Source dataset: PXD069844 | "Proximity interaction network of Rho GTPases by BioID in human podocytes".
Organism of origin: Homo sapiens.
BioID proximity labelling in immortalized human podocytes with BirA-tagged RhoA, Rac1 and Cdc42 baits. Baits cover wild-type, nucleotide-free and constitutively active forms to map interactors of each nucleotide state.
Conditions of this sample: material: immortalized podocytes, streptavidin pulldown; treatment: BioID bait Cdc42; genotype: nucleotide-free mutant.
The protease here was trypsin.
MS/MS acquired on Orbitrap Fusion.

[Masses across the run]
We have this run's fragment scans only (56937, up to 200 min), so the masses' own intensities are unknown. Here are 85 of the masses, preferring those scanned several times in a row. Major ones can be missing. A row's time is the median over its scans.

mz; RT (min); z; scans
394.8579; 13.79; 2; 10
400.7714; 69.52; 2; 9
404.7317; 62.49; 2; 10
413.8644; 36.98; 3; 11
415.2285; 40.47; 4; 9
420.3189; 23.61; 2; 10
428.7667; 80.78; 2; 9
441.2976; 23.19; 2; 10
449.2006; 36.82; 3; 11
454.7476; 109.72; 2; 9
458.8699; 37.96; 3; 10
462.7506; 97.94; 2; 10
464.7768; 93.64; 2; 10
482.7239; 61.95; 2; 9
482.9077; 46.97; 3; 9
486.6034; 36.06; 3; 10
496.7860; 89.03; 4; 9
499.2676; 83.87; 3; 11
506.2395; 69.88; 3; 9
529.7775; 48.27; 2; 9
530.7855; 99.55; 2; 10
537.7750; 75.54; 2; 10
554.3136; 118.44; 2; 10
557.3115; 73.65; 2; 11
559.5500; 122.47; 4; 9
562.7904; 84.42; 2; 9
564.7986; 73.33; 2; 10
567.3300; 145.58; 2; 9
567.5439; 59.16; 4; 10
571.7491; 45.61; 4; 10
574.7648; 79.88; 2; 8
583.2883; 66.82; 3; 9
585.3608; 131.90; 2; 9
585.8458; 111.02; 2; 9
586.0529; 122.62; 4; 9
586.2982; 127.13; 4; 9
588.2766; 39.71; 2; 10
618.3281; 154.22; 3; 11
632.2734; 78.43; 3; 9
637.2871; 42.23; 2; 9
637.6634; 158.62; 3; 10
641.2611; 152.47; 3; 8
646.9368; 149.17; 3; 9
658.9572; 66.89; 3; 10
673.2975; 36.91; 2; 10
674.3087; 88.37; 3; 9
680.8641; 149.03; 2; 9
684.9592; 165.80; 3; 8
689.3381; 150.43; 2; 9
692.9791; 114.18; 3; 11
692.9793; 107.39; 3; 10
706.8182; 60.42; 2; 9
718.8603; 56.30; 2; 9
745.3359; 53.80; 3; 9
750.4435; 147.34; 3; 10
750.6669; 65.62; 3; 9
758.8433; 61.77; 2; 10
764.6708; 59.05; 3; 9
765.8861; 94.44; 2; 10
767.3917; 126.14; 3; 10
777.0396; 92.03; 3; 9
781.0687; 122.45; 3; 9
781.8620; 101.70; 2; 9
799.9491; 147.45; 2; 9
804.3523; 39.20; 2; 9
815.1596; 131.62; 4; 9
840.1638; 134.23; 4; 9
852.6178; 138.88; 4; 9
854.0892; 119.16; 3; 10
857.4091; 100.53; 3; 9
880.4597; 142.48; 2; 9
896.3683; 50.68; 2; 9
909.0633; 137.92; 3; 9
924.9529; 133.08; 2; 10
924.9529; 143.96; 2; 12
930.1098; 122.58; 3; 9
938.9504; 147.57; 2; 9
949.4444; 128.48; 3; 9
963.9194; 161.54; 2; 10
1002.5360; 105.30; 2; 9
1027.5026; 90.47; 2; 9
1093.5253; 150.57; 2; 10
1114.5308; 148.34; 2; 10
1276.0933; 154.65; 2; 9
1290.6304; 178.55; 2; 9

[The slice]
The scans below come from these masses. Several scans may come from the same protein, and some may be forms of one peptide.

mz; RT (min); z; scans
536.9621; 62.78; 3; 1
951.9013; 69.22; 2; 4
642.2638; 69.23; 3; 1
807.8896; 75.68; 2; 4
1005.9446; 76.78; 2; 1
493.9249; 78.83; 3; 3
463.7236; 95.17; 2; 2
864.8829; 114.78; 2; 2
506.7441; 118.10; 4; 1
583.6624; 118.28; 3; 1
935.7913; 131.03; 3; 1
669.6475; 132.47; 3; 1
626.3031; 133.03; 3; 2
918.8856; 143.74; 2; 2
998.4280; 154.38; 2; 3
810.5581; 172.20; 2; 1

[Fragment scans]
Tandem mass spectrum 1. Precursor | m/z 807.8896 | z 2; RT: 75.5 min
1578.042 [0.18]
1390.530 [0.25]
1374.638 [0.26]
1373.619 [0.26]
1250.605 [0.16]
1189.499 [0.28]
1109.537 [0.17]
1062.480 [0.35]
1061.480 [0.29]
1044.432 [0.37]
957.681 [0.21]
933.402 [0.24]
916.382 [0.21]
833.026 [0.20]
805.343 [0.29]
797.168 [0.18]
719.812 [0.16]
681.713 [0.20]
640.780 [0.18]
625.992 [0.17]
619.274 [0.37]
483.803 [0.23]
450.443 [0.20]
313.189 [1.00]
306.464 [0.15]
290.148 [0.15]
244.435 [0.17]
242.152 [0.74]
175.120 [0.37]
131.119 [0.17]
Peak labels:
* 313.189 = b(3)
* 242.152 = b(2)
* 1044.432 = y(9)-NH3
* 619.274 = y(5)
* 175.120 = y(1)
* 805.343 = y(7)
* 933.402 = y(8)
* 916.382 = y(8)-NH3
* 290.148 = y(2)
ID: IQALQQQADEAEDR, 99%
Protein: Tropomyosin alpha-4 chain (TPM4, P67936)

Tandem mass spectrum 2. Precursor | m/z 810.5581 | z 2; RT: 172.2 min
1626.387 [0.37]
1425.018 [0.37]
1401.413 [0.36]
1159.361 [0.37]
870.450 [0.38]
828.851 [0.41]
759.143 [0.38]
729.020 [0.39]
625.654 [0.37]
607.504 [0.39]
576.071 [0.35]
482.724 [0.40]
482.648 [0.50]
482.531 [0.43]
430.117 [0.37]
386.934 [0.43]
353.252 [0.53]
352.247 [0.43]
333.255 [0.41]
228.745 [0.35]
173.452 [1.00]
Peak labels: -
ID: unidentified

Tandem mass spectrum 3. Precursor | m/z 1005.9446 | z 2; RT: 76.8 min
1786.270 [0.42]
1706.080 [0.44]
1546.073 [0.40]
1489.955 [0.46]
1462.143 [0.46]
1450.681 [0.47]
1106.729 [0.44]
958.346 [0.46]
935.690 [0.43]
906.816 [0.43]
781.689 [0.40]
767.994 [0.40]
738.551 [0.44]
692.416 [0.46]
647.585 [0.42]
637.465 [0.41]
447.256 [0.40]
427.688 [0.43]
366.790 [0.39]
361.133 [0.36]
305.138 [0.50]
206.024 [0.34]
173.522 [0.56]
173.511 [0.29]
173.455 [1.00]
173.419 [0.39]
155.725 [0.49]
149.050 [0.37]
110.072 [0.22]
Peak labels: -
ID: not identified

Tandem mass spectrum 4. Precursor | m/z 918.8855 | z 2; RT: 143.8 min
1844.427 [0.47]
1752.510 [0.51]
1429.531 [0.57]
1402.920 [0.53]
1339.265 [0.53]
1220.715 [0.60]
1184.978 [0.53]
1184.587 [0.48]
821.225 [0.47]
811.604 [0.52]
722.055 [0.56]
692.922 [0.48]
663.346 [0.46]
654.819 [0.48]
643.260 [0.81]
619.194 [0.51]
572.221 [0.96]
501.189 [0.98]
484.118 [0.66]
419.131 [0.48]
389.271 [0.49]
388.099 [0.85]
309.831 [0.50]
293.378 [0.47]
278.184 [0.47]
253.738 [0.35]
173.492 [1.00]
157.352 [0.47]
Peak labels: -
ID: not identified

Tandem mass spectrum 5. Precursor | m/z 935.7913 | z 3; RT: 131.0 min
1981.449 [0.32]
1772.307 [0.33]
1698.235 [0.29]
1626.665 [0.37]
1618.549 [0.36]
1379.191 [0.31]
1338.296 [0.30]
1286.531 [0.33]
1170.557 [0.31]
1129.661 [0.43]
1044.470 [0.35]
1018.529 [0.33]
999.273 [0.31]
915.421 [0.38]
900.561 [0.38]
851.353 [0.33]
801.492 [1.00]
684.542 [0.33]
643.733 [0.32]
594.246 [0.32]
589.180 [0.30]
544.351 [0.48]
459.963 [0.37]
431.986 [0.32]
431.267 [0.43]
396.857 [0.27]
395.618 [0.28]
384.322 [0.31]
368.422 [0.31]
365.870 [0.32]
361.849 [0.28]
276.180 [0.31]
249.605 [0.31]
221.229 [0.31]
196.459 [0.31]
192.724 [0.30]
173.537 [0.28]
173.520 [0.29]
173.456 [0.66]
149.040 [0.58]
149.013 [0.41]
Peak labels:
* 801.492 = y(8)
* 544.351 = y(5)
* 1129.661 = y(11)
* 431.267 = y(4)
* 900.561 = y(9)
* 915.421 = b(8)
* 1044.470 = b(9)
ID: ITNDAREDEM(+15.99)EENLTQVGSILGNLK, 90%
Protein: Synaptosomal-associated protein 23 (SNAP23, O00161)

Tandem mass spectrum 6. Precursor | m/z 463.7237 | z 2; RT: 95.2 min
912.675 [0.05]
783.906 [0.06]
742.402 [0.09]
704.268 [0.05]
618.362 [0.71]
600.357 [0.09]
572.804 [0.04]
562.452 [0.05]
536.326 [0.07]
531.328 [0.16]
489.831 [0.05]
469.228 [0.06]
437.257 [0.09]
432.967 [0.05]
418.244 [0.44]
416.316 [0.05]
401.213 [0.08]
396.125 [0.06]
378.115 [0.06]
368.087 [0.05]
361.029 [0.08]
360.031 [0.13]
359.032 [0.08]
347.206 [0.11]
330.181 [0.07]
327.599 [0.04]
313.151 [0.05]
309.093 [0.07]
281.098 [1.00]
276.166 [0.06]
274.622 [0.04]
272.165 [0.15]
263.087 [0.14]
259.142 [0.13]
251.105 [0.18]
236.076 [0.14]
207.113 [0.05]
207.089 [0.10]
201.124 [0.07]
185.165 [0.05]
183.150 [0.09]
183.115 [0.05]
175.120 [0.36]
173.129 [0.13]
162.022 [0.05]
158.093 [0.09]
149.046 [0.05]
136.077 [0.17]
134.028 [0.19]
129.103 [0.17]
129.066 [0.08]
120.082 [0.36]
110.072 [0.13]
Peak labels:
* 281.098 = a(2)
* 618.362 = y(6)
* 418.244 = y(4)
* 120.082 = F immonium
* 175.120 = y(1)
* 134.028 = a(1)
* 531.328 = y(5)
* 272.165 = int. SLA
* 259.142 = y(2)-NH3
* 173.129 = int. SL-CO
* 347.206 = y(3)
* 158.093 = y(1)-NH3
* 401.213 = y(4)-NH3
* 309.093 = b(2)
* 201.124 = int. SL
* 330.181 = y(3)-NH3
* 276.166 = y(2)
* 378.115 = b(3)-H2O
* 396.125 = b(3)
* 183.115 = int. SL-H2O
ID: C(+58.01)FSLAATR, 99%
Protein: Tropomodulin-3 (TMOD3, Q9NYL9)

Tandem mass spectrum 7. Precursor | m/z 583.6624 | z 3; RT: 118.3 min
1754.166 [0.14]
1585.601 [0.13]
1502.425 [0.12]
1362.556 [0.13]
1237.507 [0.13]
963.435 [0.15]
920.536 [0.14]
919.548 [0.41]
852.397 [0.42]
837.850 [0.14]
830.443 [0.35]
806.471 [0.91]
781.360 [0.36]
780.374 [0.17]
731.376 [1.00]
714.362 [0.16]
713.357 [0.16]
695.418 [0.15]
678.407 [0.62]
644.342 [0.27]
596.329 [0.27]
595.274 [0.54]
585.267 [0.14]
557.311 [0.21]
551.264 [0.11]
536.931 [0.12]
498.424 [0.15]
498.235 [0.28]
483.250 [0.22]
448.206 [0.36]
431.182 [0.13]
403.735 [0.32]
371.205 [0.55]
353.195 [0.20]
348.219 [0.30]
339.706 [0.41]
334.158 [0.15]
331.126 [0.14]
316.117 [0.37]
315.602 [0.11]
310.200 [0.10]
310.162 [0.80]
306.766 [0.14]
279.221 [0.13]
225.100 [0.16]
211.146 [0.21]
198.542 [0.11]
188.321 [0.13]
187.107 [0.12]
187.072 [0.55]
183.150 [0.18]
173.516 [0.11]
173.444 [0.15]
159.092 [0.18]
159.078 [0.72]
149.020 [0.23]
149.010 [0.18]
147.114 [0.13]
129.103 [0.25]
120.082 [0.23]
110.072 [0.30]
Peak labels:
* 731.376 = y(7)
* 806.471 = b(5)
* 678.407 = b(4)
* 371.205 = y(3)
* 339.706 = b(4)++
* 919.548 = b(6)
* 830.443 = y(8)
* 403.735 = b(5)++
* 110.072 = H immonium
* 596.329 = int. LK(+226.08)Q
* 644.342 = y(6)
* 129.103 = y(1)-H2O
* 557.311 = y(5)
* 211.146 = b(2)
* 353.195 = y(3)-H2O
* 183.150 = a(2)
* 713.357 = y(7)-H2O
* 147.114 = y(1)
ID: PILK(+226.08)QLVSSSVHSK, 90%
Protein: Cdc42 effector protein 4 (CDC42EP4, Q9H3Q1)

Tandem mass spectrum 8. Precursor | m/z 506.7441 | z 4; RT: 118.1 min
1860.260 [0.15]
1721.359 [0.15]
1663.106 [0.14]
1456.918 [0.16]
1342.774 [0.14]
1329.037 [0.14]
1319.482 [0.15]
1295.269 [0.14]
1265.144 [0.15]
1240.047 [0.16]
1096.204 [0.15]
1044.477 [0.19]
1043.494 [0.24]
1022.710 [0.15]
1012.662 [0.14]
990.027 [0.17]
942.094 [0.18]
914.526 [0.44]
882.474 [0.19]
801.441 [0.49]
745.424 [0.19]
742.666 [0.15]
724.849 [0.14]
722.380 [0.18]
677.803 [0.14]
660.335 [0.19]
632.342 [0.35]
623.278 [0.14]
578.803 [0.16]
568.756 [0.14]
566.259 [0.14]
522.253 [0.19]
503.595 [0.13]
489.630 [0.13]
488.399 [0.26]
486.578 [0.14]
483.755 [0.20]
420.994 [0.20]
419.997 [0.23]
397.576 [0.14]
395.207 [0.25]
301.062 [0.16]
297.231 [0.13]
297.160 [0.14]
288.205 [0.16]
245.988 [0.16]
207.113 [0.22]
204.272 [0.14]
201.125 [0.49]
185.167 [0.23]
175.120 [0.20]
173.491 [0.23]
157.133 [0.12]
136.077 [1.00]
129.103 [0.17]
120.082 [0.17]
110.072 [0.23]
Peak labels:
* 136.077 = Y immonium
* 632.342 = y(5)
* 395.207 = b(4)-H2O
* 1043.494 = y(8)
* 110.072 = H immonium
* 175.120 = y(1)
* 882.474 = y(7)
* 522.253 = y(8)++
* 660.335 = y(10)++
* 745.424 = y(6)
* 578.803 = y(9)++
* 724.849 = y(11)++
ID: QNVAYEYLC(+58.01)HLEEAKR, 99%
Protein: Ras GTPase-activating-like protein IQGAP1 (IQGAP1, P46940)

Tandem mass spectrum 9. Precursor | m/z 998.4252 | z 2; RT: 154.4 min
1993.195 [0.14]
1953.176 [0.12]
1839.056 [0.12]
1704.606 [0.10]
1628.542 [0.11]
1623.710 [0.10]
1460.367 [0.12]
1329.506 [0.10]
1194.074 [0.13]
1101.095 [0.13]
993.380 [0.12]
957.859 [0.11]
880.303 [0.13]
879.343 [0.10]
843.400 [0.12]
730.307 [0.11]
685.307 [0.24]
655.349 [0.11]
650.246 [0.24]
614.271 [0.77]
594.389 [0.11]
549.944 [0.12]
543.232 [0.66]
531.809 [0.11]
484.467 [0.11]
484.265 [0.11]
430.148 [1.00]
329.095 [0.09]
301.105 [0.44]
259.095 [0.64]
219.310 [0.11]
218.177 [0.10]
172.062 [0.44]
Peak labels: -
ID: none found

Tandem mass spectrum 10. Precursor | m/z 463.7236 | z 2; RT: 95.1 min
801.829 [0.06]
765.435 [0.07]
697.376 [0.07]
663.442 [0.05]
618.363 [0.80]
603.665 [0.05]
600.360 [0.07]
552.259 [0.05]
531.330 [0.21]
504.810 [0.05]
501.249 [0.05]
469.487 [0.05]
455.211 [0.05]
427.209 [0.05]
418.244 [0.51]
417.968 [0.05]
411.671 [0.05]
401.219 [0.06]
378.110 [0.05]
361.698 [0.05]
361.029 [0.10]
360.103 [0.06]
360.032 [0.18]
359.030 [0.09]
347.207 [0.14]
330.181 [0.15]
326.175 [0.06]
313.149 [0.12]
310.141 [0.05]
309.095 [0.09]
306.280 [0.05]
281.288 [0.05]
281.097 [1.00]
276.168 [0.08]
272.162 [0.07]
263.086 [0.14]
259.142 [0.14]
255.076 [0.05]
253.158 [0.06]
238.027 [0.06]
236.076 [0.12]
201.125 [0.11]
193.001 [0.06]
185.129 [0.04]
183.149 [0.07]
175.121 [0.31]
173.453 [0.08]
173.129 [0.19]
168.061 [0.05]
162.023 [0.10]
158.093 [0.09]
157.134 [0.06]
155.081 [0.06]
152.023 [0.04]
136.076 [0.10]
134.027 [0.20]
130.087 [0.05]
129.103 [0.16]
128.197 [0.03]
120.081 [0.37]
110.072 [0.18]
Same precursor as scan 6 and at about the same time. Recurring here: scan 6's b(2), y(1), y(2), y(3), y(4), y(5) and y(6).
Peak labels:
* 281.097 = a(2)
* 618.363 = y(6)
* 418.244 = y(4)
* 120.081 = F immonium
* 175.121 = y(1)
* 531.330 = y(5)
* 134.027 = a(1)
* 173.129 = int. SL-CO
* 330.181 = y(3)-NH3
* 347.207 = y(3)
* 259.142 = y(2)-NH3
* 201.125 = int. SL
* 158.093 = y(1)-NH3
* 309.095 = b(2)
* 276.168 = y(2)
* 765.435 = y(7)
* 272.162 = int. SLA
* 401.219 = y(4)-NH3
* 157.134 = int. LA-CO
* 455.211 = prec-NH3++
* 185.129 = int. LA
ID: C(+58.01)FSLAATR, 99%
Protein: Tropomodulin-3 (TMOD3, Q9NYL9)

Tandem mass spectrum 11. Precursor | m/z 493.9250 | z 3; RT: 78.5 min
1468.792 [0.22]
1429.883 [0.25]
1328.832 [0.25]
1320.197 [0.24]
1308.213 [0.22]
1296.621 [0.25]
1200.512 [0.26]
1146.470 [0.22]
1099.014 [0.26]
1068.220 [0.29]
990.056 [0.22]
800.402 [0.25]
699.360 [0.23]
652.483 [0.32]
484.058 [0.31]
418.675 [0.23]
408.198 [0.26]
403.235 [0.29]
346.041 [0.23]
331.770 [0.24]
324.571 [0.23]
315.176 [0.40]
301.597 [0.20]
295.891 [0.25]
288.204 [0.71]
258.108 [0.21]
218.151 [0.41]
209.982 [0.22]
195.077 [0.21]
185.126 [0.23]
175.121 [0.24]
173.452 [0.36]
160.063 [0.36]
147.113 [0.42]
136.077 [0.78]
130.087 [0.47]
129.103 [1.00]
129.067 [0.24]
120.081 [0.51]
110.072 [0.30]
Peak labels: -
ID: unassigned

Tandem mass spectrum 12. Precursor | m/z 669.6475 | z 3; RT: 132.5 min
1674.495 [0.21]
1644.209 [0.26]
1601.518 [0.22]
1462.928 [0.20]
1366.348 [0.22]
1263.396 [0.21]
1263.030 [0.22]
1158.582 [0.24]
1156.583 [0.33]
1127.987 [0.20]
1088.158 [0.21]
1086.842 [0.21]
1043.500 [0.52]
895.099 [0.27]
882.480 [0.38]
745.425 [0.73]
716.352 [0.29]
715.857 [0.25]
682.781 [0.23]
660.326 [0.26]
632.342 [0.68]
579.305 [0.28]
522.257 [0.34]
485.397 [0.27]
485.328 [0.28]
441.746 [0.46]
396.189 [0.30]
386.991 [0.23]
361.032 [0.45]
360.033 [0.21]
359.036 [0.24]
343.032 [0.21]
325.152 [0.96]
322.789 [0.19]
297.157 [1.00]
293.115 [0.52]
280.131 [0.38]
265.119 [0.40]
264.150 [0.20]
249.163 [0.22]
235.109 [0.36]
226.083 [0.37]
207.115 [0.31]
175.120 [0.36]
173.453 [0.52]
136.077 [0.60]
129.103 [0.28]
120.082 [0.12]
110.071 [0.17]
Relative to scan 8, this peptide measures about 17.03 Da lighter. The peaks in common include scan 8's y(1), y(5), y(6), y(7), y(8), y(8)++ and y(10)++.
Peak labels:
* 297.157 = a(3)
* 325.152 = b(3)
* 745.425 = y(6)
* 632.342 = y(5)
* 136.077 = Y immonium
* 293.115 = int. YE
* 1043.500 = y(8)
* 441.746 = y(7)++
* 265.119 = int. YE-CO
* 882.480 = y(7)
* 226.083 = b(2)
* 235.109 = int. AY
* 175.120 = y(1)
* 522.257 = y(8)++
* 1156.583 = y(9)
* 207.115 = int. AY-CO
* 396.189 = b(4)
* 660.326 = y(10)++
* 110.071 = H immonium
ID: (-17.03)-QNVAYEYLC(+58.01)HLEEAKR, 99%
Protein: Ras GTPase-activating-like protein IQGAP1 (IQGAP1, P46940)

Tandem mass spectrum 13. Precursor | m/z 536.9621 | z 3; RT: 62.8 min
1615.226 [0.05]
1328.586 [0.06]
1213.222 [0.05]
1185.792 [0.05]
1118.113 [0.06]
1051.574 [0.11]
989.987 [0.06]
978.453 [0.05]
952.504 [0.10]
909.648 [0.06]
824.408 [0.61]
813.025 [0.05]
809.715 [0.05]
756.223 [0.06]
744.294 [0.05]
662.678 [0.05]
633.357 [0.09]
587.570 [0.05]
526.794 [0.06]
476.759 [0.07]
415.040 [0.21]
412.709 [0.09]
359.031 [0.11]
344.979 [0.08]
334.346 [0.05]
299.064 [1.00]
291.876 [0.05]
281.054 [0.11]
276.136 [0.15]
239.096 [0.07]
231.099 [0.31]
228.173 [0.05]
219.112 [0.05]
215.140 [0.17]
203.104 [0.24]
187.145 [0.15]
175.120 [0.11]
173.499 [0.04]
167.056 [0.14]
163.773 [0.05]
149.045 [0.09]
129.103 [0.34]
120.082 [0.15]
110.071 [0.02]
Peak labels:
* 824.408 = y(7)
* 231.099 = b(2)
* 203.104 = a(2)
* 175.120 = y(1)
* 1051.574 = y(9)
* 952.504 = y(8)
* 412.709 = y(7)++
* 633.357 = y(11)++
* 476.759 = y(8)++
* 110.071 = H immonium
ID: TEITIVKPQESAHR, 90%
Protein: Septin-9 (SEPTIN9, Q9UHD8)

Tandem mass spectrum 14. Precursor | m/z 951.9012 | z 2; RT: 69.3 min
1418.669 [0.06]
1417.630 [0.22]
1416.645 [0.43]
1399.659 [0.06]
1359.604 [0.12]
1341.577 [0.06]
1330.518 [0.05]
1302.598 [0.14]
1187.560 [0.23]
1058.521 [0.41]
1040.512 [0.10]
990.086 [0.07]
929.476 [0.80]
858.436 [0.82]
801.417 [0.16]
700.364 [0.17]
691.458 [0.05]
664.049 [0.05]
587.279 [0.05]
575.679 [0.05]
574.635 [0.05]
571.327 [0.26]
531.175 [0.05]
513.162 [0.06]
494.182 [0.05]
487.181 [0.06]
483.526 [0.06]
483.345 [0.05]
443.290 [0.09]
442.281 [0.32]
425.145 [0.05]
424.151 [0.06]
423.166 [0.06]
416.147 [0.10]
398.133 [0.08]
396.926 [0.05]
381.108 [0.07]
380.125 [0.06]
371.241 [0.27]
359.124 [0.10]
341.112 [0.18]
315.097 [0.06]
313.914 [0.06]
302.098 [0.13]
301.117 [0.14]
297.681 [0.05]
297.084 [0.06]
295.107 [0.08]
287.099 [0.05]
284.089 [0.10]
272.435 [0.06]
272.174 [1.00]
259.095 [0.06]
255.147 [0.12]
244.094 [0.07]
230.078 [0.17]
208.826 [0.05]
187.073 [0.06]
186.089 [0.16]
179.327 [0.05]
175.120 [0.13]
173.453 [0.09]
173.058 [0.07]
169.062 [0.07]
Peak labels:
* 272.174 = y(2)
* 858.436 = y(8)
* 929.476 = y(9)
* 1416.645 = y(14)
* 1058.521 = y(10)
* 442.281 = y(4)
* 371.241 = y(3)
* 571.327 = y(5)
* 1187.560 = y(11)
* 341.112 = b(4)-NH3
* 230.078 = int. ND
* 700.364 = y(6)
* 186.089 = b(2)
* 801.417 = y(7)
* 301.117 = b(3)
* 1302.598 = y(12)
* 175.120 = y(1)
* 302.098 = int. DGE
* 1359.604 = y(13)
* 255.147 = y(2)-NH3
* 284.089 = b(3)-NH3
* 1040.512 = y(10)-H2O
* 416.147 = int. NDGE
* 359.124 = int. DGEG
* 244.094 = int. GEG
* 173.058 = int. DG
* 169.062 = b(2)-NH3
* 259.095 = int. EE
* 187.073 = int. GE
* 487.181 = b(5)
* 287.099 = int. NDG
ID: ANDGEGGDEEAGTEEAVPR, 99%
Protein: Cdc42 effector protein 4 (CDC42EP4, Q9H3Q1)

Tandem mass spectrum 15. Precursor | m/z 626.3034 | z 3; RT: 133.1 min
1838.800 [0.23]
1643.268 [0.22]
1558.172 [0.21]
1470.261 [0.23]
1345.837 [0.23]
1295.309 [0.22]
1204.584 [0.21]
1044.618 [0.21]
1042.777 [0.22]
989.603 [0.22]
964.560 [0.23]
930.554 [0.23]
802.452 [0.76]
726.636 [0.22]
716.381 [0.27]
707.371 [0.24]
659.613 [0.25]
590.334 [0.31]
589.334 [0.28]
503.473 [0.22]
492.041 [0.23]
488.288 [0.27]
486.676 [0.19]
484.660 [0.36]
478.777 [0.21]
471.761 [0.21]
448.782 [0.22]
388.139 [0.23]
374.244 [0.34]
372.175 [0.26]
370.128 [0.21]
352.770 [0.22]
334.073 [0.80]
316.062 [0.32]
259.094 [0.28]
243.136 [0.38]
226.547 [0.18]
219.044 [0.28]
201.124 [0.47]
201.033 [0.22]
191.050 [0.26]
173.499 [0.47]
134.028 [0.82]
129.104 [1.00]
Peak labels:
* 129.104 = y(1)-H2O
* 134.028 = a(1)
* 334.073 = b(3)
* 802.452 = y(7)
* 374.244 = y(3)
* 316.062 = b(3)-H2O
* 589.334 = y(5)
* 219.044 = b(2)
* 488.288 = y(4)
* 191.050 = a(2)
* 707.371 = y(12)-NH3++
* 388.139 = int. EEE
* 930.554 = y(8)
* 201.033 = b(2)-H2O
* 370.128 = int. EEE-H2O
ID: C(+58.01)GDLEEELKNVTNNLK, 90%
Protein: Tropomyosin alpha-4 chain (TPM4, P67936)

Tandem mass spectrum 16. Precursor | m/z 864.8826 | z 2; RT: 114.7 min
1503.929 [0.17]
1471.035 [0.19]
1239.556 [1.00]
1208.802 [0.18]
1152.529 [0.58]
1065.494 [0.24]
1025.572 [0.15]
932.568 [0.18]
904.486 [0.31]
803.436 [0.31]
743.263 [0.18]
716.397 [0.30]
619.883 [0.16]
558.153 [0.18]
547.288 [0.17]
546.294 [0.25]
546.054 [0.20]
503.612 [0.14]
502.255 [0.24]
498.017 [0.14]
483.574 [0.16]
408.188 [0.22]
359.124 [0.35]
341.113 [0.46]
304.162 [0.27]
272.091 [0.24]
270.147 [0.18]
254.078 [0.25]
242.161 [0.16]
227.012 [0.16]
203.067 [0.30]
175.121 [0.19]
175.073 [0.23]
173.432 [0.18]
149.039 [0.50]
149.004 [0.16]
Peak labels:
* 1239.556 = y(11)
* 1152.529 = y(10)
* 359.124 = b(4)-H2O
* 904.486 = y(8)
* 803.436 = y(7)
* 203.067 = b(2)
* 716.397 = y(6)
* 304.162 = y(2)
* 546.294 = y(4)
* 272.091 = b(3)-H2O
* 1065.494 = y(9)
* 175.073 = a(2)
* 175.121 = y(1)
ID: DSSSLSSC(+58.01)TSGILEER, 99%
Protein: Cdc42 effector protein 4 (CDC42EP4, Q9H3Q1)

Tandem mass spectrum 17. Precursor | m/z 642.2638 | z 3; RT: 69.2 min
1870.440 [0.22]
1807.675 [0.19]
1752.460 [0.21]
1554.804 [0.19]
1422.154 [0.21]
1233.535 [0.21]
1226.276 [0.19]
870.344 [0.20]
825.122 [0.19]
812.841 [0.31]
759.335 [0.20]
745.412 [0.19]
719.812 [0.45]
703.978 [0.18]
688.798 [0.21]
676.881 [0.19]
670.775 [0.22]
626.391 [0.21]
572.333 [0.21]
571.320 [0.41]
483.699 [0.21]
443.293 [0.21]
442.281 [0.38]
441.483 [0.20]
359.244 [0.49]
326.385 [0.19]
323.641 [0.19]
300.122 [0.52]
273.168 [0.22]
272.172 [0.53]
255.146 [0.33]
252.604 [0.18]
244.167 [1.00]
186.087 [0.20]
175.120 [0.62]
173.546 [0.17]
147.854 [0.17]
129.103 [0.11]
Peak labels:
* 175.120 = y(1)
* 272.172 = y(2)
* 719.812 = y(14)++
* 571.320 = y(5)
* 442.281 = y(4)
* 255.146 = y(2)-NH3
* 812.841 = y(16)++
* 186.087 = b(2)
* 870.344 = y(17)++
ID: ANDGEGGDEEAGTEEAVPR and a sodium ion in place of a proton (+21.982 Da), position not fixed by the fragments, 40%
Protein: Cdc42 effector protein 4 (CDC42EP4, Q9H3Q1), if the peptide is right

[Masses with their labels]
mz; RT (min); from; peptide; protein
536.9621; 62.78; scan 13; TEITIVKPQESAHR; SEPTIN9
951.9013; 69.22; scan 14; ANDGEGGDEEAGTEEAVPR; CDC42EP4
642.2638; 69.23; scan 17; ANDGEGGDEEAGTEEAVPR with a sodium ion in place of a proton (+21.982 Da) (unlocalised) (only a guess); CDC42EP4, if the peptide is right
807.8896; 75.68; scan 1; IQALQQQADEAEDR; TPM4
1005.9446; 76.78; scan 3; unassigned; -
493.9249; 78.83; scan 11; unassigned; -
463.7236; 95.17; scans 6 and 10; C(+58.01)FSLAATR; TMOD3
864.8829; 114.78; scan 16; DSSSLSSC(+58.01)TSGILEER; CDC42EP4
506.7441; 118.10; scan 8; QNVAYEYLC(+58.01)HLEEAKR; IQGAP1
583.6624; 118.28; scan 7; PILK(+226.08)QLVSSSVHSK; CDC42EP4
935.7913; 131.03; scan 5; ITNDAREDEM(+15.99)EENLTQVGSILGNLK; SNAP23
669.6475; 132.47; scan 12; (-17.03)-QNVAYEYLC(+58.01)HLEEAKR; IQGAP1
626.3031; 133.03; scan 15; C(+58.01)GDLEEELKNVTNNLK; TPM4
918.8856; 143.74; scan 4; unassigned; -
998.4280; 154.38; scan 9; unassigned; -
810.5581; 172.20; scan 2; unassigned; -

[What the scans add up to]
- Scans 1 and 15: 2 peptides of Tropomyosin alpha-4 chain (TPM4, P67936). These scans cover residues 14-27 and 154-169 of its 248 residues.
- Scans 7, 14 and 16: 3 peptides of Cdc42 effector protein 4 (CDC42EP4, Q9H3Q1). These scans cover residues 2-15, 147-165 and 306-321 of its 356 residues. Scan 17 may belong here too.